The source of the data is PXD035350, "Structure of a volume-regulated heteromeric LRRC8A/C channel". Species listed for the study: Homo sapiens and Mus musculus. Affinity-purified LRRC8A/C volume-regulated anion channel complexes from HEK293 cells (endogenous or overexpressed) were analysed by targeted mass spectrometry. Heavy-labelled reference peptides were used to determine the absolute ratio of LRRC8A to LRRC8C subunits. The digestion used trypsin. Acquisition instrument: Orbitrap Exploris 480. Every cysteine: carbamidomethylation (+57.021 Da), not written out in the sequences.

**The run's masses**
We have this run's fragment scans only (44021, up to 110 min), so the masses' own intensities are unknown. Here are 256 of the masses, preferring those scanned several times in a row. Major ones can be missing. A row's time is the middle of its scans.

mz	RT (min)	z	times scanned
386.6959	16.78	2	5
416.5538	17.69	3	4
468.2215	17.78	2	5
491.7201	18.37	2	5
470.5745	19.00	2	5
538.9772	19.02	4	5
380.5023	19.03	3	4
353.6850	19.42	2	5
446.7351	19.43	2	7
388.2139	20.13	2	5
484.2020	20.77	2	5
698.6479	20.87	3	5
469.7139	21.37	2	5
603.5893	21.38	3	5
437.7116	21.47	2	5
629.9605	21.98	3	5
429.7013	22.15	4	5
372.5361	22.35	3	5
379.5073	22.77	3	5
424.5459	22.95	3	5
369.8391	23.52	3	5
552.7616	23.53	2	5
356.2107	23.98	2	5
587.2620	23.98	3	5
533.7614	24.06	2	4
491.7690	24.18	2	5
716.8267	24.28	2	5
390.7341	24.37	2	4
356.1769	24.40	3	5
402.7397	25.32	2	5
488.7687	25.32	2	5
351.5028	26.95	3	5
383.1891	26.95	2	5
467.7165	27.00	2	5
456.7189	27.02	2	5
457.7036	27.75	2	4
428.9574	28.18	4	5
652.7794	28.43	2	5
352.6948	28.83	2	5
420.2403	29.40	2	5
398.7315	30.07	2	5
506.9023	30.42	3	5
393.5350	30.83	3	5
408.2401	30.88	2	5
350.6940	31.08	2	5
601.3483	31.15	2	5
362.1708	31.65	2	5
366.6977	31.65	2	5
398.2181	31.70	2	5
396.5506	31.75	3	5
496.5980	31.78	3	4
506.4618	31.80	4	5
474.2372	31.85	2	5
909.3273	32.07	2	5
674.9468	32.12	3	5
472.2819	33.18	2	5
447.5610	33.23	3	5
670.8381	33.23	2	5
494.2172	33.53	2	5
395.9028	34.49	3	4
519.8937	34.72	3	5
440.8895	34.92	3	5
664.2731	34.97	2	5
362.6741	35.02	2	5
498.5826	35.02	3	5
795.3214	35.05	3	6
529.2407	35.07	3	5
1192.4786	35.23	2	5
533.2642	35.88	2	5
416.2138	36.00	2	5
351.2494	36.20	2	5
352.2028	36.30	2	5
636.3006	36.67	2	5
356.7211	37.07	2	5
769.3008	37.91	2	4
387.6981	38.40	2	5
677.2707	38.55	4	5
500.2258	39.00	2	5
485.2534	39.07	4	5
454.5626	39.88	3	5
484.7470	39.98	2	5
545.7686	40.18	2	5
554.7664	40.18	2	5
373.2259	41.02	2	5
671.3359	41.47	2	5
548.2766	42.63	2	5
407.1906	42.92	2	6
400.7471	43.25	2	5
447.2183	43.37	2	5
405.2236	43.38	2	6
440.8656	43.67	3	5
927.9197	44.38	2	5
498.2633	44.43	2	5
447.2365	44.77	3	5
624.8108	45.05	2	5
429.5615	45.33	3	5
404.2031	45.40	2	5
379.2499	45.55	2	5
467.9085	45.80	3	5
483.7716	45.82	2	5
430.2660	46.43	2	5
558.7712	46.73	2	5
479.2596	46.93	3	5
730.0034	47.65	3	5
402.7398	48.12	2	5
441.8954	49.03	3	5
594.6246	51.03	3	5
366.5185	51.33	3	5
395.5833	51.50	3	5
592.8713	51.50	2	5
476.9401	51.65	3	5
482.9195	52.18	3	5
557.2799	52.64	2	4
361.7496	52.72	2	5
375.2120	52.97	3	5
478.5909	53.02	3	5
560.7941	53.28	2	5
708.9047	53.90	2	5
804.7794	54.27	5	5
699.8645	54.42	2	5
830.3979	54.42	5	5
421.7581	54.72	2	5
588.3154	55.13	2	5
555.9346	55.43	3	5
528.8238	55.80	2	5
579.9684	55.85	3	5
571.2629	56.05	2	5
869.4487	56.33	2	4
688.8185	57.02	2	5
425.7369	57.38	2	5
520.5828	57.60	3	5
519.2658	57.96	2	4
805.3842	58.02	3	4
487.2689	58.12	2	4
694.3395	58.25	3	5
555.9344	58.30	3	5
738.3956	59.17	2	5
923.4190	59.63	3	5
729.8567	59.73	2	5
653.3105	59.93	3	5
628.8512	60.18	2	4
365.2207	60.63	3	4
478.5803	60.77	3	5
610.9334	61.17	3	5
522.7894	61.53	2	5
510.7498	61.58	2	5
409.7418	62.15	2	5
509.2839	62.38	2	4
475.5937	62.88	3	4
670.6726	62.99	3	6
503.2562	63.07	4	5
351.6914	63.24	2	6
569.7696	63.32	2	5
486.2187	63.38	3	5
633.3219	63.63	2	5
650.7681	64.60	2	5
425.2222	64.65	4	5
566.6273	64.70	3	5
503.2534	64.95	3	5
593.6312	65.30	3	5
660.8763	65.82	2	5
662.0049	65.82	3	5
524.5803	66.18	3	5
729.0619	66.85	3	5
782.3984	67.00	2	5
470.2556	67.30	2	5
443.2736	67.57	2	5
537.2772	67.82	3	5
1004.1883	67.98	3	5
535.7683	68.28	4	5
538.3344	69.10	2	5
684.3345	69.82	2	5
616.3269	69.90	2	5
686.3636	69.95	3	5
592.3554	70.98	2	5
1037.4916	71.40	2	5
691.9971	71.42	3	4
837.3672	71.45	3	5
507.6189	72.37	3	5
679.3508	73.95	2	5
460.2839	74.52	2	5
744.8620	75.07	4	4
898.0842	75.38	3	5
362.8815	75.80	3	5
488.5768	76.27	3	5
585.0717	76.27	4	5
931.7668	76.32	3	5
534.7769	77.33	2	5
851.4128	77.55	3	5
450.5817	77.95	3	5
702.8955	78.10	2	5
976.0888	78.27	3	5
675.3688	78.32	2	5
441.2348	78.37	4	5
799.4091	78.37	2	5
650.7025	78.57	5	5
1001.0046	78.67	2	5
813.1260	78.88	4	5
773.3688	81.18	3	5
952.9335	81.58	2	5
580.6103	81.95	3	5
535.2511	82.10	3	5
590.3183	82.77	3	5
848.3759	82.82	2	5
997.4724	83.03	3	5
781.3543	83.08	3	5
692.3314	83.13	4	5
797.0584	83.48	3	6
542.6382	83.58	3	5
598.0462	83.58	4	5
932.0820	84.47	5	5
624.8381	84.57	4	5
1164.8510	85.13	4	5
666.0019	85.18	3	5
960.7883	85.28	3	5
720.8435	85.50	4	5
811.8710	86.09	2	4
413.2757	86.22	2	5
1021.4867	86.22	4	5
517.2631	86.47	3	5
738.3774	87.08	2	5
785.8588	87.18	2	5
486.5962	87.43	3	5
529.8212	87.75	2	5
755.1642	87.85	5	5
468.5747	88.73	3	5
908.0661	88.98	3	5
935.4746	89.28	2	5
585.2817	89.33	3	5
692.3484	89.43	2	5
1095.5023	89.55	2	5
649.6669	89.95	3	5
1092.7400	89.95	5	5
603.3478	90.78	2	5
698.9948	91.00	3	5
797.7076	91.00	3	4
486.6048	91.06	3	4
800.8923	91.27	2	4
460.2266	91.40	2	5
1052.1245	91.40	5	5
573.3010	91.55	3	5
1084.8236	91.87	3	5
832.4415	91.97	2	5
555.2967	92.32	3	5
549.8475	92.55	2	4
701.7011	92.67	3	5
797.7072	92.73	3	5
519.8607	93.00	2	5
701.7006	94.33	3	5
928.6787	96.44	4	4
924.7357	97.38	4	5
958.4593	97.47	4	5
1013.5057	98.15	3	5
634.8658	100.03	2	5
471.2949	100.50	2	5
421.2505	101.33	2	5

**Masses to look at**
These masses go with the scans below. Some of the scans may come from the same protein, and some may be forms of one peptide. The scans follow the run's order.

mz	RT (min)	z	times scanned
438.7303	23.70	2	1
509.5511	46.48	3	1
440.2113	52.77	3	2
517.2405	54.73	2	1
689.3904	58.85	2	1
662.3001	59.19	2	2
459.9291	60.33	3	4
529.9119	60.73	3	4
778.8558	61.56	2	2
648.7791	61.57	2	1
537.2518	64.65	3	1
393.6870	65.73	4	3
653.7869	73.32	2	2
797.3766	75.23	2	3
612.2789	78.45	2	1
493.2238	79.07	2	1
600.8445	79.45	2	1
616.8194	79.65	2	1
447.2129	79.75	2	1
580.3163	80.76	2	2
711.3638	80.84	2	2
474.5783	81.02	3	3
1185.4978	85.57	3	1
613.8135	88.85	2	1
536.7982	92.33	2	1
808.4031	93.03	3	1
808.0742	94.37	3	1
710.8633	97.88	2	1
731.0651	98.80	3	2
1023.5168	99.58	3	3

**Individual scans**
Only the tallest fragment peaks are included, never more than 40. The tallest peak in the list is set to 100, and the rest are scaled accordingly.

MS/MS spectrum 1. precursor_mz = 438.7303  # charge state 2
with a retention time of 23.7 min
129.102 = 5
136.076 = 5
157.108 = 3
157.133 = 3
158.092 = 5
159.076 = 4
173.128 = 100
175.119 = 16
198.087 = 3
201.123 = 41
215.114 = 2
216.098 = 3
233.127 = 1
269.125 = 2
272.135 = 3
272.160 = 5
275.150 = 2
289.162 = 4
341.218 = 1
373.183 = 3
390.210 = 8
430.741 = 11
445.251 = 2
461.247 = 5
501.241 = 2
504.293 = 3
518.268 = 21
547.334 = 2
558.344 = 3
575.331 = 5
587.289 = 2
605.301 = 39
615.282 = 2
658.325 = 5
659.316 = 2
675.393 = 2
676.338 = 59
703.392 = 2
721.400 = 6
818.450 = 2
Peak identities: 175.119: y1, 289.162: y3, 390.210: y4, 461.247: y5, 518.268: y6, 605.301: y7, 676.338: y8, 201.123: b2, 272.160: b3, 157.108: y1-H2O, 158.092: y1-NH3, 215.114: y2-NH3, 272.135: y3-NH3, 373.183: y4-NH3, 501.241: y6-NH3, 587.289: y7-H2O, 658.325: y8-H2O, 659.316: y8-NH3, 173.128: a2, 159.076: int AS, 198.087: int ASG-H2O, 216.098: int ASG
Best hit: SLASGATGGR [0.99]
Protein: Protein arginine N-methyltransferase 3 (PRMT3, O60678)

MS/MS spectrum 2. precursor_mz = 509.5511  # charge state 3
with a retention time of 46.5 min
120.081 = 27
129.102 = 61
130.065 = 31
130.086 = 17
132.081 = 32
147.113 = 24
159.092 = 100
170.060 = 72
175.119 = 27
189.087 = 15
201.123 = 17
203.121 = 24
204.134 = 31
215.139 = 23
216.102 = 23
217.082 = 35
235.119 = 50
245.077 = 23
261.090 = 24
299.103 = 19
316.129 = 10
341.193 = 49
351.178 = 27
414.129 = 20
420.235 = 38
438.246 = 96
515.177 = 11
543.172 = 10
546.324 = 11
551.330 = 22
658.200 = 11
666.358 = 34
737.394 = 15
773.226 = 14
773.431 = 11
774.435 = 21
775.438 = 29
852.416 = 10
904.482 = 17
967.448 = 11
Peak identities: 147.113: y1, 204.134: y2, 341.193: y3, 438.246: y4, 551.330: y5, 666.358: y6, 737.394: y7, 852.416: y8, 967.448: y9, 316.129: b2, 129.102: y1-H2O, 130.086: y1-NH3, 420.235: y4-H2O, 159.092: W immonium
Best hit: WEDEDDADLPHGK [0.99]
Protein: Protein arginine N-methyltransferase 3 (PRMT3, O60678)

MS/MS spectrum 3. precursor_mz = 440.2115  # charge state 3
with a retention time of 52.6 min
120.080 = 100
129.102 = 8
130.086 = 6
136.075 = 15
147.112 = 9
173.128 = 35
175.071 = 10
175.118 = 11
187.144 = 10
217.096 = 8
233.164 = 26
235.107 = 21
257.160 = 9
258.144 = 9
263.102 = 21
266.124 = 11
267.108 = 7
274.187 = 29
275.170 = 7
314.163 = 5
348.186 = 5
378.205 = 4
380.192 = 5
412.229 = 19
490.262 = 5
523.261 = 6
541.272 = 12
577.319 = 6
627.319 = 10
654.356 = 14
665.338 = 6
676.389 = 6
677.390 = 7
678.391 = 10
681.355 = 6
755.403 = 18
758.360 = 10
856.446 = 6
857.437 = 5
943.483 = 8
Peak identities: 175.118: y1, 274.187: y2, 490.262: y4, 627.319: y5, 314.163: y5²⁺, 758.360: y6, 257.160: y2-NH3, 120.080: F immonium
Best hit: AQDFVMHTDVR [0.99]
Protein: Protein arginine N-methyltransferase 3 (PRMT3, O60678)

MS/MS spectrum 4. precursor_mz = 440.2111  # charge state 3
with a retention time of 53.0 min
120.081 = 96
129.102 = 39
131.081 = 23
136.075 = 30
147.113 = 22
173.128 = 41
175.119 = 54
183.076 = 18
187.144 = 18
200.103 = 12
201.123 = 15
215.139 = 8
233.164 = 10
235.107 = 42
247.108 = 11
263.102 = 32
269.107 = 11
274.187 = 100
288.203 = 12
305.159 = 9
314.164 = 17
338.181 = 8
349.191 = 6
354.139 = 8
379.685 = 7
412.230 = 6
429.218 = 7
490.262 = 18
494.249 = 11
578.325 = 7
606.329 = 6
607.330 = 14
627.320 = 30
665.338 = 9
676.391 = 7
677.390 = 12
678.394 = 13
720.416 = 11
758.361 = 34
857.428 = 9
The same precursor as scan 3 and at about the same time. Shared peaks include that scan's y1, y2, y4, y5, y5²⁺ and y6.
Peak identities: 175.119: y1, 274.187: y2, 490.262: y4, 627.320: y5, 314.164: y5²⁺, 758.361: y6, 379.685: y6²⁺, 857.428: y7, 429.218: y7²⁺, 200.103: b2, 305.159: y5-H2O²⁺, 183.076: b2-NH3, 235.107: int DF-CO, 263.102: int DF, 269.107: int MH, 354.139: int HTD, 120.081: F immonium
Best hit: AQDFVMHTDVR [0.99]
Protein: Protein arginine N-methyltransferase 3 (PRMT3, O60678)

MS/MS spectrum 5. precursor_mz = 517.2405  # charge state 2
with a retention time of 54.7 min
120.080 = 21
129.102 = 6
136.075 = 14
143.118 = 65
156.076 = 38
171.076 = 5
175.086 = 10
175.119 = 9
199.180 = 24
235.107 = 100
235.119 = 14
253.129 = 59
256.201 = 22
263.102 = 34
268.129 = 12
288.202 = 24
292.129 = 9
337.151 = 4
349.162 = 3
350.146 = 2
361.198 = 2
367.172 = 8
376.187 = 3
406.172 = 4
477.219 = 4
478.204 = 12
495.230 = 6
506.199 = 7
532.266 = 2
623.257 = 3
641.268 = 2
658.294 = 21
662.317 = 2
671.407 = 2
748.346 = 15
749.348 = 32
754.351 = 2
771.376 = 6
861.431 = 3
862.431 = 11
Peak identities: 156.076: y1, 253.129: y2, 367.172: y3, 495.230: y4, 658.294: y5, 771.376: y6, 263.102: b2, 376.187: b3, 235.119: y2-H2O, 349.162: y3-H2O, 350.146: y3-NH3, 477.219: y4-H2O, 478.204: y4-NH3, 641.268: y5-NH3, 754.351: y6-NH3, 235.107: a2, 292.129: int YQ, 406.172: int YQN, 120.080: F immonium, 136.075: Y immonium
Best hit: DFIYQNPH [0.99]
Protein: Protein arginine N-methyltransferase 3 (PRMT3, O60678)

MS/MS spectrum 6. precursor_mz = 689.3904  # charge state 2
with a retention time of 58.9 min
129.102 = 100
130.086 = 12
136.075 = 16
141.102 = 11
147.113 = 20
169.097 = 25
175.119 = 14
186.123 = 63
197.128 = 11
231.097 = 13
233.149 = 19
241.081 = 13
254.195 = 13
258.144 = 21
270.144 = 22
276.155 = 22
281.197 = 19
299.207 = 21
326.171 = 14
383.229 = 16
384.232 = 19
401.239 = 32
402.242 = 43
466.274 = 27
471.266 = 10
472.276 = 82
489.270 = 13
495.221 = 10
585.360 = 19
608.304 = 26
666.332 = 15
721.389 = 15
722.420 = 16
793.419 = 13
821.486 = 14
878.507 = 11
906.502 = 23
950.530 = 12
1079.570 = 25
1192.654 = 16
Peak identities: 147.113: y1, 276.155: y2, 472.276: y4, 585.360: y5, 722.420: y6, 821.486: y7, 950.530: y8, 1079.570: y9, 1192.654: y10, 186.123: b2, 299.207: b3, 793.419: b7, 906.502: b8, 129.102: y1-H2O, 130.086: y1-NH3, 258.144: y2-H2O, 402.242: y7-H2O²⁺, 169.097: b2-NH3, 281.197: b3-H2O, 878.507: a8, 197.128: int PV, 326.171: int PVE, 495.221: int EEVH
Best hit: GKIEEVHLPVEK [0.99]
Protein: Protein arginine N-methyltransferase 3 (PRMT3, O60678)

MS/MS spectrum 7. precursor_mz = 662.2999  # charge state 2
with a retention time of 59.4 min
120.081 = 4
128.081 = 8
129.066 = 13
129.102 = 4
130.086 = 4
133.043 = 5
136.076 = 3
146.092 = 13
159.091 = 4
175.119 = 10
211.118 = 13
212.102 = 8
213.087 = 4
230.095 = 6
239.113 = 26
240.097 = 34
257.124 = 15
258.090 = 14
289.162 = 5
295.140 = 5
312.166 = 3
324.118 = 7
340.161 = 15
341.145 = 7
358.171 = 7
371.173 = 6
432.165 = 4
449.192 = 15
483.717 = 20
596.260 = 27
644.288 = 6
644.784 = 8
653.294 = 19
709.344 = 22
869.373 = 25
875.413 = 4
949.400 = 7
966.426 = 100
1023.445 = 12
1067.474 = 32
Peak identities: 175.119: y1, 289.162: y2, 449.192: y3, 596.260: y4, 709.344: y5, 869.373: y6, 966.426: y7, 483.717: y7²⁺, 1067.474: y8, 257.124: b2, 358.171: b3, 875.413: b7, 432.165: y3-NH3, 949.400: y7-NH3, 239.113: b2-H2O, 240.097: b2-NH3, 340.161: b3-H2O, 341.145: b3-NH3, 653.294: p-H2O²⁺, 230.095: int PC-CO, 258.090: int PC, 371.173: int PCL, 120.081: F immonium, 133.043: C(cam) immonium
Best hit: QQTPCLFCNR [0.99]
Protein: Protein arginine N-methyltransferase 3 (PRMT3, O60678)

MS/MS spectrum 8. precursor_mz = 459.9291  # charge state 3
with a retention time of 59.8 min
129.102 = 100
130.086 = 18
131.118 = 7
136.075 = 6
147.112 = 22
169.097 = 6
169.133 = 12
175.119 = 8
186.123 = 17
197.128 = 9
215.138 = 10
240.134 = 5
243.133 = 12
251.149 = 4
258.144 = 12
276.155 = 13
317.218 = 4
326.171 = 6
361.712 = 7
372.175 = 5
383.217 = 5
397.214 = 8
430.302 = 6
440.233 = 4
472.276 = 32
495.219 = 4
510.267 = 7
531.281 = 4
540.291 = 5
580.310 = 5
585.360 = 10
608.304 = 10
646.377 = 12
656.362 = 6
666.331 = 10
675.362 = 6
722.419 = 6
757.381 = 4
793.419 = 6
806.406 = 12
The same neutral mass as scan 6, at another charge. Recurring here: that scan's b2, b7, y1, y2, y4, y5 and y6.
Peak identities: 147.112: y1, 276.155: y2, 472.276: y4, 585.360: y5, 722.419: y6, 361.712: y6²⁺, 540.291: y9²⁺, 186.123: b2, 656.362: b6, 793.419: b7, 397.214: b7²⁺, 129.102: y1-H2O, 130.086: y1-NH3, 258.144: y2-H2O, 531.281: y9-H2O²⁺, 169.097: b2-NH3, 326.171: int PVE, 372.175: int IEE, 495.219: int EEVH
Best hit: GKIEEVHLPVEK [0.99]
Protein: Protein arginine N-methyltransferase 3 (PRMT3, O60678)
Probable co-eluting peptide: LCTDLGLK, 2+, precursor 460.25. Ions: 317.218: y3, 430.302: y4, 646.377: y6, 806.406: y7

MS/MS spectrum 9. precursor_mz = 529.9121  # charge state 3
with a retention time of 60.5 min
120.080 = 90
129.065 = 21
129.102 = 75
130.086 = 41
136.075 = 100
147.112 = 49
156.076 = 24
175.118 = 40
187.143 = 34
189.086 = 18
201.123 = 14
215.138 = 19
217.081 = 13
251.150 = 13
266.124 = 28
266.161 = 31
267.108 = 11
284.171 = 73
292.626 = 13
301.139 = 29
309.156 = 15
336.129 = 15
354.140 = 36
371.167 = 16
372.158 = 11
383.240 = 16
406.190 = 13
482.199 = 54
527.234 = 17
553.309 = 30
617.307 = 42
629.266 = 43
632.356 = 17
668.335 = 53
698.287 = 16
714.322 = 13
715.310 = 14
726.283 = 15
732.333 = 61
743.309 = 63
Peak identities: 147.112: y1, 284.171: y2, 383.240: y3, 617.307: y5, 309.156: y5²⁺, 732.333: y6, 217.081: b2, 354.140: b3, 482.199: b4, 629.266: b5, 743.309: b6, 372.158: b6²⁺, 129.102: y1-H2O, 130.086: y1-NH3, 266.161: y2-H2O, 553.309: y5-CH4SO, 668.335: y6-CH4SO, 714.322: y6-H2O, 715.310: y6-NH3, 336.129: b3-H2O, 726.283: b6-NH3, 189.086: a2, 266.124: int HQ, 267.108: int EH, 527.234: int HQFN, 120.080: F immonium
Best hit: SEHQFNIDSM(ox)VHK [0.99]
Protein: Protein arginine N-methyltransferase 3 (PRMT3, O60678)

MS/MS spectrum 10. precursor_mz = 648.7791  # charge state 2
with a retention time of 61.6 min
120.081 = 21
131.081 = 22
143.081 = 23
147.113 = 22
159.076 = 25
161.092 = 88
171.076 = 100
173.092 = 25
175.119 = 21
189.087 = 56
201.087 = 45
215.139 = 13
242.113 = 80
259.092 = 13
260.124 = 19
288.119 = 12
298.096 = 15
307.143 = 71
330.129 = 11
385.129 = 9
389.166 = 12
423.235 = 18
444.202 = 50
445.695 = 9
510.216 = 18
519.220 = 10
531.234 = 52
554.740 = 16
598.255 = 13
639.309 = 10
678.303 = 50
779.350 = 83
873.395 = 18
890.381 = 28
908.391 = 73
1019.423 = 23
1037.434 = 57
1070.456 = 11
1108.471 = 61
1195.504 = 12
Peak identities: 147.113: y1, 307.143: y2, 444.202: y3, 531.234: y4, 678.303: y5, 779.350: y6, 908.391: y7, 1037.434: y8, 519.220: y8²⁺, 1108.471: y9, 554.740: y9²⁺, 1195.504: y10, 598.255: y10²⁺, 189.087: b2, 260.124: b3, 389.166: b4, 890.381: y7-H2O, 445.695: y7-H2O²⁺, 1019.423: y8-H2O, 510.216: y8-H2O²⁺, 171.076: b2-H2O, 242.113: b3-H2O, 161.092: a2, 131.081: int SA-CO, 159.076: int SA, 173.092: int AE-CO, 201.087: int AE, 259.092: int EE, 288.119: int SAE, 298.096: int HC, 330.129: int AEE, 385.129: int SHC, 120.081: F immonium
Best hit: TSAEETFSHCK [0.99]
Protein: Protein arginine N-methyltransferase 3 (PRMT3, O60678)

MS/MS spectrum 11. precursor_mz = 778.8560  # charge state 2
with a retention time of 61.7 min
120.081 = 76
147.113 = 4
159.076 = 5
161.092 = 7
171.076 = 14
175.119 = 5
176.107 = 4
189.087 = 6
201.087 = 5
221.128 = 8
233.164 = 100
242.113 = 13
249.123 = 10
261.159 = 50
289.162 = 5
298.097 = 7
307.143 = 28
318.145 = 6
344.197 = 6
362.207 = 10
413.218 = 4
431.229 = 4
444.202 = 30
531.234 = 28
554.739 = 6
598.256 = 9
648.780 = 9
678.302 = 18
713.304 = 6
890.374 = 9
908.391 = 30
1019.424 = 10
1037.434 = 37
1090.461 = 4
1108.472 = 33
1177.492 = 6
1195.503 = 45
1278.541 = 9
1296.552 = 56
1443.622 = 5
Relative to scan 10, the neutral mass is about 260.15 Da heavier. Recurring here: that scan's y4, y5, y7, y8, y9, y9²⁺, y10 and y10²⁺.
Peak identities: 147.113: y1, 307.143: y2, 444.202: y3, 531.234: y4, 678.302: y5, 908.391: y7, 1037.434: y8, 1108.472: y9, 554.739: y9²⁺, 1195.503: y10, 598.256: y10²⁺, 1296.552: y11, 648.780: y11²⁺, 1443.622: y12, 261.159: b2, 362.207: b3, 890.374: y7-H2O, 1019.424: y8-H2O, 1090.461: y9-H2O, 1177.492: y10-H2O, 1278.541: y11-H2O, 713.304: y12-H2O²⁺, 344.197: b3-H2O, 431.229: b4-H2O, 233.164: a2, 159.076: int SA, 161.092: int TS-CO, 171.076: int TS-H2O, 189.087: int TS, 201.087: int AE, 221.128: int FT-CO, 249.123: int FT, 298.097: int HC, 120.081: F immonium
Best hit: LFTSAEETFSHCK [0.99]
Protein: Protein arginine N-methyltransferase 3 (PRMT3, O60678)

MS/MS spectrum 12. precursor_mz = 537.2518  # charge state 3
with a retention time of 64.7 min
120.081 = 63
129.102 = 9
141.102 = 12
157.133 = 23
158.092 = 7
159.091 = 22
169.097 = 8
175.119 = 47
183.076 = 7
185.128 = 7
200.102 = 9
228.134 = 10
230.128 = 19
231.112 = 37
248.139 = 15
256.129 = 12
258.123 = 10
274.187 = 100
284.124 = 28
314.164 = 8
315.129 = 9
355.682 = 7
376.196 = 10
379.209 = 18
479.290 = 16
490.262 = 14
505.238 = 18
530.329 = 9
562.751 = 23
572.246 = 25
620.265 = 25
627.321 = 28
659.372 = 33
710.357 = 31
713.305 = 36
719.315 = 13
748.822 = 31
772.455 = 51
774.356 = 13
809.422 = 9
Relative to scan 3, the neutral mass is about 291.12 Da heavier. Recurring here: scan 3's y1, y2, y4, y5 and y5²⁺.
Peak identities: 175.119: y1, 274.187: y2, 490.262: y4, 627.321: y5, 314.164: y5²⁺, 774.356: y6, 158.092: y1-NH3, 710.357: y6-CH4SO, 809.422: y7-CH4SO, 258.123: b2-H2O, 572.246: b5-H2O, 719.315: b6-H2O, 248.139: a2, 315.129: int AQD, 120.081: F immonium
Best hit: QFAQDFVM(ox)HTDVR [0.90]
Protein: Protein arginine N-methyltransferase 3 (PRMT3, O60678)

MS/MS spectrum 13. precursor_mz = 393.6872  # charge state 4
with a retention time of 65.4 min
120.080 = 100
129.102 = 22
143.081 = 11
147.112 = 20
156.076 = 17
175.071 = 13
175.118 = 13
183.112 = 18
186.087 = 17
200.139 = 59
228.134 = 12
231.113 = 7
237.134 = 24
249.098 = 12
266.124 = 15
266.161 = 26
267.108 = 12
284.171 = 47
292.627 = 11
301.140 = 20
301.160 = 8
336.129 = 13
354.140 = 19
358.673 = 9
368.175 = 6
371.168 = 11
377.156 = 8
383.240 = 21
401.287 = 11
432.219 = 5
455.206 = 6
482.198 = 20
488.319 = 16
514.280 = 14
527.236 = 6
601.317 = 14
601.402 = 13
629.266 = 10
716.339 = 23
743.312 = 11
Relative to scan 9, this peptide measures about 15.99 Da lighter. Shared peaks include that scan's b3, b4, b5, b6, y1, y2 and y3. Moved by the same mass, divided by the ion's charge: that scan's y5 to 601.317, y5²⁺ to 301.160, y6 to 716.339.
Peak identities: 147.112: y1, 284.171: y2, 383.240: y3, 514.280: y4, 601.317: y5, 301.160: y5²⁺, 716.339: y6, 358.673: y6²⁺, 354.140: b3, 482.198: b4, 629.266: b5, 743.312: b6, 129.102: y1-H2O, 266.161: y2-H2O, 336.129: b3-H2O, 200.139: int NI-CO, 228.134: int NI, 237.134: int VH, 249.098: int EH-H2O, 266.124: int HQ, 267.108: int EH, 368.175: int MVH, 455.206: int SMVH, 527.236: int HQFN, 120.080: F immonium
Best hit: SEHQFNIDSMVHK [0.99]
Protein: Protein arginine N-methyltransferase 3 (PRMT3, O60678)

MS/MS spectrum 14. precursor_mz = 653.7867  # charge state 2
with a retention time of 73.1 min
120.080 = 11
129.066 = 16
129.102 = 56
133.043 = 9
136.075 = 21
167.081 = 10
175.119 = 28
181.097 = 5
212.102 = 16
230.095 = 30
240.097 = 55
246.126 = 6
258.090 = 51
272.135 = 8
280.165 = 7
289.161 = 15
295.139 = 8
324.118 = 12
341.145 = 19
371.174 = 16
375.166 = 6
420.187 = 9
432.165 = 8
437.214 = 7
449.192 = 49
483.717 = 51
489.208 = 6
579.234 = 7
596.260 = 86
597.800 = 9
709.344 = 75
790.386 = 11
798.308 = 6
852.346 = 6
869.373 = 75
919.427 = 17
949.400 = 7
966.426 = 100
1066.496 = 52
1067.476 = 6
Relative to scan 7, the neutral mass is about 17.03 Da lighter. Shared peaks include scan 7's y2, y3, y4, y5, y6, y7, y7²⁺ and y8. Moved by the same mass: that scan's b2 to 240.097, b3 to 341.145.
Peak identities: 175.119: y1, 289.161: y2, 449.192: y3, 596.260: y4, 709.344: y5, 869.373: y6, 966.426: y7, 483.717: y7²⁺, 1067.476: y8, 240.097: b2, 341.145: b3, 272.135: y2-NH3, 432.165: y3-NH3, 579.234: y4-NH3, 852.346: y6-NH3, 949.400: y7-NH3, 324.118: b3-NH3, 420.187: b4-H2O, 212.102: a2, 230.095: int PC-CO, 258.090: int PC, 371.174: int PCL, 120.080: F immonium, 133.043: C(cam) immonium
Best hit: (pyro)-QQTPCLFCNR [0.99]
Protein: Protein arginine N-methyltransferase 3 (PRMT3, O60678)

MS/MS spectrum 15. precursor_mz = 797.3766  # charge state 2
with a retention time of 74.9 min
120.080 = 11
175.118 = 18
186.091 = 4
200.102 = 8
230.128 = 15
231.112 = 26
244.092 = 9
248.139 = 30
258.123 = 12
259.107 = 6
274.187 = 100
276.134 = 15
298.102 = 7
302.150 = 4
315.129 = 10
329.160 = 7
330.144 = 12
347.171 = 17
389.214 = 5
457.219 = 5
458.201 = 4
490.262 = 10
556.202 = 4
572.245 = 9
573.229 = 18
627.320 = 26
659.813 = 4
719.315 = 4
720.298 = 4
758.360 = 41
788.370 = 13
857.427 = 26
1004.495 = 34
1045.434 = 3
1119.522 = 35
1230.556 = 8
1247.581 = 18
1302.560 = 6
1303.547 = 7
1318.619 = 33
Compared with scan 12, this peptide measures about 15.99 Da lighter. Recurring here: that scan's y1, y2, y4 and y5. Moved by the same mass: that scan's y6 to 758.360.
Peak identities: 175.118: y1, 274.187: y2, 389.214: y3, 490.262: y4, 627.320: y5, 758.360: y6, 857.427: y7, 1004.495: y8, 1119.522: y9, 1247.581: y10, 1318.619: y11, 659.813: y11²⁺, 276.134: b2, 347.171: b3, 1230.556: y10-NH3, 258.123: b2-H2O, 259.107: b2-NH3, 329.160: b3-H2O, 330.144: b3-NH3, 457.219: b4-H2O, 458.201: b4-NH3, 572.245: b5-H2O, 573.229: b5-NH3, 719.315: b6-H2O, 720.298: b6-NH3, 1302.560: b11-H2O, 1303.547: b11-NH3, 248.139: a2, 788.370: p-H2O²⁺, 200.102: int AQ, 244.092: int QD, 315.129: int AQD, 120.080: F immonium
Best hit: QFAQDFVMHTDVR [0.99]
Protein: Protein arginine N-methyltransferase 3 (PRMT3, O60678)

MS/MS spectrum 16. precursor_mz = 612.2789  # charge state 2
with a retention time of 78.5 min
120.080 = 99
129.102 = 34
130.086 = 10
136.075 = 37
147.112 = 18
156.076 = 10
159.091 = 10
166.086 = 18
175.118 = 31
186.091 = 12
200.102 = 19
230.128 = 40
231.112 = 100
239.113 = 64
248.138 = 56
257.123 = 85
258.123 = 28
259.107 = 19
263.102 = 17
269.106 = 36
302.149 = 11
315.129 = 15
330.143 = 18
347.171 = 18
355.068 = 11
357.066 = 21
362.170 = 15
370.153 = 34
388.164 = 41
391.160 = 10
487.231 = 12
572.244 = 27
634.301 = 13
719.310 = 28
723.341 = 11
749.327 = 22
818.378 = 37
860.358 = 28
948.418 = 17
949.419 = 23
Against scan 15, the neutral mass is about 370.20 Da lighter. The peaks in common include that scan's b3. Moved by the same mass: scan 15's y5 to 257.123 (y2 here), y6 to 388.164 (y3 here), y7 to 487.231 (y4 here), y8 to 634.301 (y5 here), y9 to 749.327 (y6 here).
Peak identities: 257.123: y2, 388.164: y3, 487.231: y4, 634.301: y5, 749.327: y6, 948.418: y8, 347.171: b3, 239.113: y2-H2O, 370.153: y3-H2O, 860.358: y7-NH3, 258.123: b2-H2O, 259.107: b2-NH3, 330.143: b3-NH3, 572.244: b5-H2O, 719.310: b6-H2O, 818.378: b7-H2O, 949.419: b8-H2O, 248.138: a2, 200.102: int AQ, 263.102: int DF, 269.106: int MH, 315.129: int AQD, 362.170: int DFV, 391.160: int QDF, 120.080: F immonium
Best hit: QFAQDFVMHT [0.99]
Protein: Protein arginine N-methyltransferase 3 (PRMT3, O60678)

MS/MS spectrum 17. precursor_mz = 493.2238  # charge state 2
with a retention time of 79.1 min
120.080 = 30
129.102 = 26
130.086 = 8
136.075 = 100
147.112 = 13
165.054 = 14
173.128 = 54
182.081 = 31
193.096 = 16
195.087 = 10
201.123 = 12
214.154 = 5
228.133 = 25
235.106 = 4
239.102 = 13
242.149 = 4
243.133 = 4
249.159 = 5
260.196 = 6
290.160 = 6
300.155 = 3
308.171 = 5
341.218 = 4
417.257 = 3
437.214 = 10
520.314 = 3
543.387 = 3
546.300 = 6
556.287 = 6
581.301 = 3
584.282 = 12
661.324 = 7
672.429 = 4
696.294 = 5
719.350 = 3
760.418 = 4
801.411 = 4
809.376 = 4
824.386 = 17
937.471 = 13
Peak identities: 182.081: y1, 239.102: y2, 195.087: b2, 308.171: b3, 437.214: b4, 584.282: b5, 290.160: b3-H2O, 556.287: a5, 243.133: int LE, 300.155: int GLE, 120.080: F immonium, 136.075: Y immonium
Best hit: HGLEFYGY [0.99]
Protein: Protein arginine N-methyltransferase 3 (PRMT3, O60678)

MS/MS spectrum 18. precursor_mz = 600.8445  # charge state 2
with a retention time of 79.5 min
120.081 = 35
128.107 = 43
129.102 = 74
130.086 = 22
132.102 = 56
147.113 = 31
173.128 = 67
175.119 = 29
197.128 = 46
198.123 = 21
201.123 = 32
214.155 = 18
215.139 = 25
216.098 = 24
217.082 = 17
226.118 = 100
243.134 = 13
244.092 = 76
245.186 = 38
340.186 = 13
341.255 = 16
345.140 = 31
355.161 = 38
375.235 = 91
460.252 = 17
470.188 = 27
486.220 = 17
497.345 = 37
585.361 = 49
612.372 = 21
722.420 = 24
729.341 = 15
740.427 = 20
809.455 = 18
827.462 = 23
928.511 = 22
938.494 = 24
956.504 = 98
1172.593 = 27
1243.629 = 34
Peak identities: 132.102: y1, 245.186: y2, 341.255: b3, 497.345: b5, 612.372: b6, 740.427: b7, 827.462: b8, 956.504: b9, 722.420: b7-H2O, 809.455: b8-H2O, 938.494: b9-H2O, 928.511: a9, 345.140: int QSE
Best hit: KVLGVDQSEIL [0.99]
Protein: Protein arginine N-methyltransferase 3 (PRMT3, O60678)

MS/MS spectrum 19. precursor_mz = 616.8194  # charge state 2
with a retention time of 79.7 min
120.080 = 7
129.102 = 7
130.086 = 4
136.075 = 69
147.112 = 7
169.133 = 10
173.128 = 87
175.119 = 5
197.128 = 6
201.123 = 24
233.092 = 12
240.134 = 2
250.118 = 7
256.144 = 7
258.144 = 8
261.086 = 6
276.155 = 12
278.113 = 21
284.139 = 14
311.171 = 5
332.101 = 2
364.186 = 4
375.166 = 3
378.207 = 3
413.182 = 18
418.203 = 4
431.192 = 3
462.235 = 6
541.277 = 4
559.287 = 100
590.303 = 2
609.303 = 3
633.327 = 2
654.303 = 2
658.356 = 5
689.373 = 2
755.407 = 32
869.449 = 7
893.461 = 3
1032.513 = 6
Peak identities: 147.112: y1, 276.155: y2, 462.235: y3, 559.287: y4, 658.356: y5, 755.407: y6, 378.207: y6²⁺, 869.449: y7, 1032.513: y8, 201.123: b2, 364.186: b3, 129.102: y1-H2O, 130.086: y1-NH3, 258.144: y2-H2O, 541.277: y4-H2O, 173.128: a2, 169.133: int PV-CO, 197.128: int PV, 250.118: int YN-CO, 256.144: int PW-CO, 278.113: int YN, 284.139: int PW, 311.171: int NPV, 375.166: int YNP, 413.182: int PWE, 609.303: int PVPWE, 136.075: Y immonium
Best hit: SIYNPVPWEK [0.99]
Protein: Protein arginine N-methyltransferase 3 (PRMT3, O60678)

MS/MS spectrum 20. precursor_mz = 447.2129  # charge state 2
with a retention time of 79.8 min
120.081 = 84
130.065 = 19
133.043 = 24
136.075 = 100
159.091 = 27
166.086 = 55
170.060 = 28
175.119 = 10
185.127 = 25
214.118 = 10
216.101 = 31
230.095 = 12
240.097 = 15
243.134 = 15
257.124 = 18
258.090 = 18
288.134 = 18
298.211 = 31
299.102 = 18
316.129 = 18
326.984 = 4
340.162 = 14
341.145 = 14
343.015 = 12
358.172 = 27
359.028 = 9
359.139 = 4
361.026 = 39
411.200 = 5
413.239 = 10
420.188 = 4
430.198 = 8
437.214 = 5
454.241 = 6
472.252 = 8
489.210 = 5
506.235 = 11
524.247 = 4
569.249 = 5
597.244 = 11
Against scan 7, the neutral mass is about 430.17 Da lighter. Recurring here: scan 7's b2 and b3. Shifted by that mass: scan 7's y4 to 166.086 (y1 here).
Peak identities: 166.086: y1, 257.124: b2, 358.172: b3, 240.097: b2-NH3, 340.162: b3-H2O, 341.145: b3-NH3, 437.214: b4-H2O, 597.244: b5-H2O, 359.139: int TPC, 120.081: F immonium, 133.043: C(cam) immonium
Best hit: QQTPCLF [0.85]
Protein: Protein arginine N-methyltransferase 3 (PRMT3, O60678)

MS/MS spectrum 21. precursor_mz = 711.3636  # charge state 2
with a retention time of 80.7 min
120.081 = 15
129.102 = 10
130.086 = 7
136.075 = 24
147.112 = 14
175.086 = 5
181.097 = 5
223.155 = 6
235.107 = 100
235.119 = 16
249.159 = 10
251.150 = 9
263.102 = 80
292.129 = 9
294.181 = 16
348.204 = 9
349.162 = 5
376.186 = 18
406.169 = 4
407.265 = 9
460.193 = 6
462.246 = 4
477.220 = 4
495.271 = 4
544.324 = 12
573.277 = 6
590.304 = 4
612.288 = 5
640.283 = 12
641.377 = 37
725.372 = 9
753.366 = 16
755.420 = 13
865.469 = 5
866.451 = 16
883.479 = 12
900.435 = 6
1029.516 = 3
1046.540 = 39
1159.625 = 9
Compared with scan 5, this peptide measures about 388.25 Da heavier. Recurring here: scan 5's b2 and b3. Shifted by that mass: that scan's y1 to 544.324 (y4 here), y2 to 641.377 (y5 here), y3 to 755.420 (y6 here), y4 to 883.479 (y7 here), y5 to 1046.540 (y8 here).
Peak identities: 147.112: y1, 294.181: y2, 407.265: y3, 544.324: y4, 641.377: y5, 755.420: y6, 883.479: y7, 1046.540: y8, 1159.625: y9, 263.102: b2, 376.186: b3, 129.102: y1-H2O, 130.086: y1-NH3, 866.451: y7-NH3, 1029.516: y8-NH3, 235.107: a2, 223.155: int HI-CO, 235.119: int PH, 251.150: int HI, 292.129: int YQ, 348.204: int PHI, 349.162: int NPH, 406.169: int YQN, 462.246: int NPHI, 477.220: int QNPH, 495.271: int PHIF, 120.081: F immonium, 136.075: Y immonium
Best hit: DFIYQNPHIFK [0.99]
Protein: Protein arginine N-methyltransferase 3 (PRMT3, O60678)

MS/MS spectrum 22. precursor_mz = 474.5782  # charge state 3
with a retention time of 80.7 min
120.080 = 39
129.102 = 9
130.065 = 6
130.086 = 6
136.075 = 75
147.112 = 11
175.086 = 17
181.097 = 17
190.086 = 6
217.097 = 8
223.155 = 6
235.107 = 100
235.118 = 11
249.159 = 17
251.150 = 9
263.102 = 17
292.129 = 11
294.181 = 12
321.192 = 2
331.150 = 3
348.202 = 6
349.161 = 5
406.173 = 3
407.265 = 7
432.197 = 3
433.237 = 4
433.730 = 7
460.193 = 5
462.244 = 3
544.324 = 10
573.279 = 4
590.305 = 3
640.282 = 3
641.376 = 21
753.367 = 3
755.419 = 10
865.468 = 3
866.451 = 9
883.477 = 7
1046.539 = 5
Same neutral mass as scan 21, at another charge and at about the same time. The peaks in common include scan 21's y1, y2, y3, y4, y5, y6, y7 and y8.
Peak identities: 147.112: y1, 294.181: y2, 407.265: y3, 544.324: y4, 641.376: y5, 321.192: y5²⁺, 755.419: y6, 883.477: y7, 1046.539: y8, 263.102: b2, 129.102: y1-H2O, 130.086: y1-NH3, 866.451: y7-NH3, 433.730: y7-NH3²⁺, 235.107: a2, 223.155: int HI-CO, 235.118: int PH, 251.150: int HI, 292.129: int YQ, 348.202: int PHI, 349.161: int NPH, 406.173: int YQN, 462.244: int NPHI, 120.080: F immonium, 136.075: Y immonium
Best hit: DFIYQNPHIFK [0.99]
Protein: Protein arginine N-methyltransferase 3 (PRMT3, O60678)

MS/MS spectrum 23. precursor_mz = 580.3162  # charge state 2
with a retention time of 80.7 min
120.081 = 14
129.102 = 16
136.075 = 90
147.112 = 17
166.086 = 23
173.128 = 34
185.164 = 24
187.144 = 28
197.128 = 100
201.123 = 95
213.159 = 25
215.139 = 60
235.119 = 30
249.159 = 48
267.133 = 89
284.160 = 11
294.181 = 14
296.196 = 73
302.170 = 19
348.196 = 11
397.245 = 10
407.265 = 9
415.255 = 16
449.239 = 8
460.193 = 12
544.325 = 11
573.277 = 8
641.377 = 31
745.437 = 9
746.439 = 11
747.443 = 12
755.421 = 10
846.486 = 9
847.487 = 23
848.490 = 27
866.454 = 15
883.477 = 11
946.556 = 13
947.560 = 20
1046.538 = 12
Relative to scan 21, this peptide measures about 262.09 Da lighter. Shared peaks include that scan's y1, y2, y3, y4, y5, y6, y7 and y8.
Peak identities: 147.112: y1, 294.181: y2, 407.265: y3, 544.325: y4, 641.377: y5, 755.421: y6, 883.477: y7, 1046.538: y8, 866.454: b7, 129.102: y1-H2O, 249.159: a2, 120.081: F immonium, 136.075: Y immonium
Best hit: IYQNPHIFK [0.99]
Protein: Protein arginine N-methyltransferase 3 (PRMT3, O60678)

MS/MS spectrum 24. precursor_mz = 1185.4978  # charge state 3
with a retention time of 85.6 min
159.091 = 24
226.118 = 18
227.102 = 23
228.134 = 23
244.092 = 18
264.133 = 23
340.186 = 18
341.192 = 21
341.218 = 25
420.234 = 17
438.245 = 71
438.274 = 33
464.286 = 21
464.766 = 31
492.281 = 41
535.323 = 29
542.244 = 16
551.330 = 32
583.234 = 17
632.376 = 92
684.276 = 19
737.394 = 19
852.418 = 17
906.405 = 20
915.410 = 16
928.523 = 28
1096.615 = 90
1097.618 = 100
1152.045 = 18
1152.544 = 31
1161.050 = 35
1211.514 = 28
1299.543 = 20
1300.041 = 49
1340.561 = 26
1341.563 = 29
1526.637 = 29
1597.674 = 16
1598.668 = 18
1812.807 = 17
Compared with scan 2, this peptide measures about 2027.84 Da heavier. The peaks in common include scan 2's y3, y4, y5, y7 and y8.
Peak identities: 341.192: y3, 438.245: y4, 551.330: y5, 737.394: y7, 852.418: y8, 1211.514: y11, 1340.561: y12, 1526.637: y13, 1597.674: y14, 1299.543: y24²⁺, 228.134: b3, 420.234: y4-H2O, 583.234: b6-NH3, 340.186: int LPE, 542.244: int PELSD, 159.091: W immonium, 1300.041: y24²⁺+i, 1341.563: y12+i, 1598.668: y14+i
Best hit: GAVENEEDLPELSDSGDEAAWEDEDDADLPHGK [0.90]
Protein: Protein arginine N-methyltransferase 3 (PRMT3, O60678)

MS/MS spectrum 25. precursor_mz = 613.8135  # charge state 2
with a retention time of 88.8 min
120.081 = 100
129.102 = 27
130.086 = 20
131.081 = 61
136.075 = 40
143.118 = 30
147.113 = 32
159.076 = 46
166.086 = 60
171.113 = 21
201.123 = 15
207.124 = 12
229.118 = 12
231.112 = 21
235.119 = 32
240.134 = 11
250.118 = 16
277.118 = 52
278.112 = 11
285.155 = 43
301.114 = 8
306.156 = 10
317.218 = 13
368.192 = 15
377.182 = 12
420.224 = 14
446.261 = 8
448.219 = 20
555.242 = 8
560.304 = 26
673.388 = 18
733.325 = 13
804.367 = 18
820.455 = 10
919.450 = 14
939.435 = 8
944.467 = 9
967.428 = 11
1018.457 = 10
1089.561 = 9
Peak identities: 147.113: y1, 919.450: y7, 1089.561: y9, 804.367: b7, 967.428: b8, 129.102: y1-H2O, 130.086: y1-NH3, 939.435: a8, 120.081: F immonium, 136.075: Y immonium
Best hit: HGLEFYGYIK [0.99]
Protein: Protein arginine N-methyltransferase 3 (PRMT3, O60678)
Probable co-eluting peptide: SAAPHPGDIGDFINEGLK, 3+, precursor 613.31. Ions: 159.076: b2, 317.218: y3, 446.261: y4, 560.304: y5, 673.388: y6, 733.325: b8, 820.455: y7, 1018.457: b11

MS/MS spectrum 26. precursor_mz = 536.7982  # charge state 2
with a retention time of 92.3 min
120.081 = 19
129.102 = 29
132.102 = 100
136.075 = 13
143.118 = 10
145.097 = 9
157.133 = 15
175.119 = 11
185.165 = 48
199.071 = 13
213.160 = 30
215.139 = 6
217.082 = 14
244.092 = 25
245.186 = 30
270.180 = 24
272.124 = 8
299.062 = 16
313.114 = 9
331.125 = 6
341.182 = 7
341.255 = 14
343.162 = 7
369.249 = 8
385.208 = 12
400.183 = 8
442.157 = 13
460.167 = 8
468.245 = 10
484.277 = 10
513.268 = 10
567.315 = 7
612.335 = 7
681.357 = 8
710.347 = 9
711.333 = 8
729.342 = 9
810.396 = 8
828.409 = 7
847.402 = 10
Relative to scan 18, this peptide measures about 128.09 Da lighter. Shared peaks include that scan's y1 and y2. Shifted by that mass: scan 18's b3 to 213.160 (b2 here), b5 to 369.249 (b4 here), b6 to 484.277 (b5 here), b7 to 612.335 (b6 here), b9 to 828.409 (b8 here).
Peak identities: 132.102: y1, 245.186: y2, 213.160: b2, 270.180: b3, 369.249: b4, 484.277: b5, 612.335: b6, 828.409: b8, 681.357: b7-H2O, 810.396: b8-H2O, 185.165: a2, 341.255: a4, 199.071: int SE-H2O, 217.082: int SE, 244.092: int DQ, 272.124: int GVD, 313.114: int DQS-H2O, 331.125: int DQS, 343.162: int VDQ, 385.208: int LGVD, 400.183: int GVDQ, 460.167: int DQSE
Best hit: VLGVDQSEIL [0.99]
Protein: Protein arginine N-methyltransferase 3 (PRMT3, O60678)

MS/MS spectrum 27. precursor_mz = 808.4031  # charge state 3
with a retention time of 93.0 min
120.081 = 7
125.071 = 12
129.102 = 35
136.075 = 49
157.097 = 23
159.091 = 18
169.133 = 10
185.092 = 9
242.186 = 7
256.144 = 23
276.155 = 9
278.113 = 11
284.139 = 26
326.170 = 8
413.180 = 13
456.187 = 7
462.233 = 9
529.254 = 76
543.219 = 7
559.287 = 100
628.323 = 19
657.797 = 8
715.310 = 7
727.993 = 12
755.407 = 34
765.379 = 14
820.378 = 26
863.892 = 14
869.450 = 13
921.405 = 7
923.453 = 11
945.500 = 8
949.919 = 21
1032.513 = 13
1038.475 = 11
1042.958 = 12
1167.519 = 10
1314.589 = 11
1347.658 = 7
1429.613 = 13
Against scan 19, this peptide measures about 1190.56 Da heavier. Shared peaks include that scan's y2, y3, y4, y6, y7 and y8.
Peak identities: 276.155: y2, 462.233: y3, 559.287: y4, 755.407: y6, 869.450: y7, 1032.513: y8, 1347.658: y11, 242.186: b2, 945.500: b8, 129.102: y1-H2O, 413.180: int PWE, 136.075: Y immonium, 159.091: W immonium
Best hit: LKNPTVEYMN(deam)SIYNPVPWEK [0.85]
Protein: Protein arginine N-methyltransferase 3 (PRMT3, O60678)

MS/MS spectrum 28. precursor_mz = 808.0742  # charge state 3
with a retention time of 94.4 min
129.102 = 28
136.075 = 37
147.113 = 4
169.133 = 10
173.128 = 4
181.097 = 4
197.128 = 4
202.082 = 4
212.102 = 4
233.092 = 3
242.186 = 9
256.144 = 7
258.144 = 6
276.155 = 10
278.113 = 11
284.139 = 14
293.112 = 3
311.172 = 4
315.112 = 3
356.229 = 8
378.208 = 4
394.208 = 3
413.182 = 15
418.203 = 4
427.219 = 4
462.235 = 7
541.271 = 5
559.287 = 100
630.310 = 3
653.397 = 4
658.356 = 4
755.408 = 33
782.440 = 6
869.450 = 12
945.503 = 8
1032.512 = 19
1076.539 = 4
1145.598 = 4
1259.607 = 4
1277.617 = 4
Against scan 27, this peptide measures about 0.99 Da lighter. Shared peaks include scan 27's b2, b8, y2, y3, y4, y6, y7 and y8.
Peak identities: 147.113: y1, 276.155: y2, 462.235: y3, 559.287: y4, 658.356: y5, 755.408: y6, 378.208: y6²⁺, 869.450: y7, 1032.512: y8, 1145.598: y9, 242.186: b2, 356.229: b3, 653.397: b6, 782.440: b7, 945.503: b8, 1076.539: b9, 1277.617: b11, 129.102: y1-H2O, 258.144: y2-H2O, 541.271: y4-H2O, 1259.607: b11-H2O, 630.310: b11-H2O²⁺, 169.133: int PV-CO, 197.128: int PV, 202.082: int NS, 212.102: int NP, 256.144: int PW-CO, 278.113: int YN, 284.139: int PW, 293.112: int EY, 311.172: int NPV, 413.182: int PWE, 427.219: int PTVE, 136.075: Y immonium
Best hit: LKNPTVEYMNSIYNPVPWEK [0.99]
Protein: Protein arginine N-methyltransferase 3 (PRMT3, O60678)

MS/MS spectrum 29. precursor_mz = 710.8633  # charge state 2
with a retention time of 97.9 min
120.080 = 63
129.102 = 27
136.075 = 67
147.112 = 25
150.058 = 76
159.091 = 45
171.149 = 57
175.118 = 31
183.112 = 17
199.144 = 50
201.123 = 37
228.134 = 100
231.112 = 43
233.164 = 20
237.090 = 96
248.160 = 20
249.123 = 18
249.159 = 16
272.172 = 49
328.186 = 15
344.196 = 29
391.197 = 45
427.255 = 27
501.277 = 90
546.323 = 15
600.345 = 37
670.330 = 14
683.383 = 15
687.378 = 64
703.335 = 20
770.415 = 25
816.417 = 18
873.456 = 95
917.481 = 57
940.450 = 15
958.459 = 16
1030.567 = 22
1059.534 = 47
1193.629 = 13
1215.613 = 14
Peak identities: 150.058: y1, 237.090: y2, 199.144: b2, 427.255: b4, 958.459: b10, 940.450: b10-H2O, 171.149: a2, 328.186: int VLD
Best hit: VVLDVGCGTGILSM [0.90]
Protein: Protein arginine N-methyltransferase 3 (PRMT3, O60678)

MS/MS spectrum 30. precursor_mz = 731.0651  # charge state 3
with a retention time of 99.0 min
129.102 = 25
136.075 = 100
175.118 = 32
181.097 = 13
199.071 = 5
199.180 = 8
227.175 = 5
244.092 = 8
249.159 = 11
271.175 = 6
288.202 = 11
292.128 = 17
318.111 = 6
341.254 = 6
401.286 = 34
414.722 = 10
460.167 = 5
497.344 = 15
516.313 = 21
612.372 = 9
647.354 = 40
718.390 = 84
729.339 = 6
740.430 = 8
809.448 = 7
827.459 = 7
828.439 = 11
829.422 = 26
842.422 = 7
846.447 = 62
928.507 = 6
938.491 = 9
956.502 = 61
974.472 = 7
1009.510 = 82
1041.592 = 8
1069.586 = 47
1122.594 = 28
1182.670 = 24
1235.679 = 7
Against scan 18, this peptide measures about 990.50 Da heavier. Shared peaks include scan 18's b3, b5, b6, b7, b8 and b9. Shifted by that mass: scan 18's y1 to 1122.594 (y9 here), y2 to 1235.679 (y10 here).
Peak identities: 175.118: y1, 288.202: y2, 401.286: y3, 516.313: y4, 647.354: y5, 718.390: y6, 846.447: y7, 1009.510: y8, 1122.594: y9, 1235.679: y10, 341.254: b3, 497.344: b5, 612.372: b6, 740.430: b7, 827.459: b8, 956.502: b9, 1069.586: b10, 1182.670: b11, 271.175: y2-NH3, 828.439: y7-H2O, 829.422: y7-NH3, 414.722: y7-H2O²⁺, 809.448: b8-H2O, 938.491: b9-H2O, 928.507: a9, 1041.592: a10, 199.180: int IL-CO, 227.175: int IL, 244.092: int DQ, 292.128: int YQ, 318.111: int AMD, 460.167: int DQSE, 136.075: Y immonium
Best hit: KVLGVDQSEILYQAMDIIR [0.99]
Protein: Protein arginine N-methyltransferase 3 (PRMT3, O60678)

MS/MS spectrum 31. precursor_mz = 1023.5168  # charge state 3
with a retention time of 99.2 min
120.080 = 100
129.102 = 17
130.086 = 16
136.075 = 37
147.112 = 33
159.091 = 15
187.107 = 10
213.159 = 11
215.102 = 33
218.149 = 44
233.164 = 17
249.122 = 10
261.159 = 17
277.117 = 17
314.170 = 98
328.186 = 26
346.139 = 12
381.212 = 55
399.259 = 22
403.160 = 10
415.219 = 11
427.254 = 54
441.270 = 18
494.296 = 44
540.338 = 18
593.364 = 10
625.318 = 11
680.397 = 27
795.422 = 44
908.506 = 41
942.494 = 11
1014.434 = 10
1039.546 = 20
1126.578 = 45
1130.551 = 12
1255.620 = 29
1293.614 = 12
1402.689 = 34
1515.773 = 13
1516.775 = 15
Peak identities: 147.112: y1, 218.149: y2, 381.212: y3, 494.296: y4, 593.364: y5, 680.397: y6, 795.422: y7, 908.506: y8, 1039.546: y9, 1126.578: y10, 1255.620: y11, 1402.689: y12, 1515.773: y13, 215.102: b2, 314.170: b3, 427.254: b4, 540.338: b5, 942.494: b8, 1130.551: b10, 1293.614: b11, 129.102: y1-H2O, 130.086: y1-NH3, 187.107: a2, 399.259: a4, 213.159: int VI, 233.164: int FL-CO, 249.122: int FE-CO, 261.159: int FL, 277.117: int FE, 328.186: int DVI, 403.160: int SEW, 415.219: int LDSV, 441.270: int DVII, 120.080: F immonium, 136.075: Y immonium, 159.091: W immonium, 1516.775: y13+i
Best hit: VDVIISEWMGYFLLFESMLDSVLYAK [0.99]
Protein: Protein arginine N-methyltransferase 3 (PRMT3, O60678)

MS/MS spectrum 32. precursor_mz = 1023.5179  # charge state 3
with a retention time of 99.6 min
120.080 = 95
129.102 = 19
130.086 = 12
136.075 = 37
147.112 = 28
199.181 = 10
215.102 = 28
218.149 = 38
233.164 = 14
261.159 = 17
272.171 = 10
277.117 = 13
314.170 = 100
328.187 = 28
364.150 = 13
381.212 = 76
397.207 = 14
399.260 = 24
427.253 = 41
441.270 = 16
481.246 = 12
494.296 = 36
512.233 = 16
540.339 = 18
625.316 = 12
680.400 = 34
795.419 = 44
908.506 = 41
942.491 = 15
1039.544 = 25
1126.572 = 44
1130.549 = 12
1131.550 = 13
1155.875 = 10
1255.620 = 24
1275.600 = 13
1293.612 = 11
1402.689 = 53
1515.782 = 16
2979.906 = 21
The same precursor as scan 31 and at about the same time. Shared peaks include that scan's y6, y7, y8, y9, y10, y11, y12 and y13.
Peak identities: 147.112: y1, 218.149: y2, 381.212: y3, 494.296: y4, 680.400: y6, 795.419: y7, 908.506: y8, 1039.544: y9, 1126.572: y10, 1255.620: y11, 1402.689: y12, 1515.782: y13, 215.102: b2, 314.170: b3, 427.253: b4, 540.339: b5, 942.491: b8, 1130.549: b10, 1293.612: b11, 129.102: y1-H2O, 130.086: y1-NH3, 1275.600: b11-H2O, 399.260: a4, 233.164: int FL-CO, 261.159: int FL, 277.117: int FE, 328.187: int DVI, 364.150: int FES, 441.270: int DVII, 481.246: int GYFL, 120.080: F immonium, 136.075: Y immonium, 1131.550: b10+i
Best hit: VDVIISEWMGYFLLFESMLDSVLYAK [0.99]
Protein: Protein arginine N-methyltransferase 3 (PRMT3, O60678)

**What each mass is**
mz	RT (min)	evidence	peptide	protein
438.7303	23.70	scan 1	SLASGATGGR	PRMT3
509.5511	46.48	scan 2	WEDEDDADLPHGK	PRMT3
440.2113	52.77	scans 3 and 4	AQDFVMHTDVR	PRMT3
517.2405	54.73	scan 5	DFIYQNPH	PRMT3
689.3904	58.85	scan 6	GKIEEVHLPVEK	PRMT3
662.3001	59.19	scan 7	QQTPCLFCNR	PRMT3
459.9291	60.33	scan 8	GKIEEVHLPVEK	PRMT3
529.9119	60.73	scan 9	SEHQFNIDSM(ox)VHK	PRMT3
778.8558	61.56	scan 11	LFTSAEETFSHCK	PRMT3
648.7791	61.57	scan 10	TSAEETFSHCK	PRMT3
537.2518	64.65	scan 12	QFAQDFVM(ox)HTDVR	PRMT3
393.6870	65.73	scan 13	SEHQFNIDSMVHK	PRMT3
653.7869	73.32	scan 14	(pyro)-QQTPCLFCNR	PRMT3
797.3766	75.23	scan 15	QFAQDFVMHTDVR	PRMT3
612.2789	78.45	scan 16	QFAQDFVMHT	PRMT3
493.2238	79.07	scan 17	HGLEFYGY	PRMT3
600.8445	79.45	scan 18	KVLGVDQSEIL	PRMT3
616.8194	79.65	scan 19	SIYNPVPWEK	PRMT3
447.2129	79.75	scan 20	QQTPCLF	PRMT3
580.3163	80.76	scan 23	IYQNPHIFK	PRMT3
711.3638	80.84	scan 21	DFIYQNPHIFK	PRMT3
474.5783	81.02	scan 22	DFIYQNPHIFK	PRMT3
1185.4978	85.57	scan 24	GAVENEEDLPELSDSGDEAAWEDEDDADLPHGK	PRMT3
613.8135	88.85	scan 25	HGLEFYGYIK	PRMT3
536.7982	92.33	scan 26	VLGVDQSEIL	PRMT3
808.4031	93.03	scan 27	LKNPTVEYMN(deam)SIYNPVPWEK	PRMT3
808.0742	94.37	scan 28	LKNPTVEYMNSIYNPVPWEK	PRMT3
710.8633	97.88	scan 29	VVLDVGCGTGILSM	PRMT3
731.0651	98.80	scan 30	KVLGVDQSEILYQAMDIIR	PRMT3
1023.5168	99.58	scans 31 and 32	VDVIISEWMGYFLLFESMLDSVLYAK	PRMT3

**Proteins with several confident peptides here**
- Scans 1, 2, 3, 4, 5, 6, 7, 8, 9, 10, 11, 12, 13, 14, 15, 16, 17, 18, 19, 20, 21, 22, 23, 24, 25, 26, 27, 28, 29, 30, 31 and 32: 24 peptides of Protein arginine N-methyltransferase 3 (PRMT3, O60678). These scans cover residues 3-91, 98-117, 188-200, 245-255, 258-271, 280-298 and 311-348 of its 531 residues.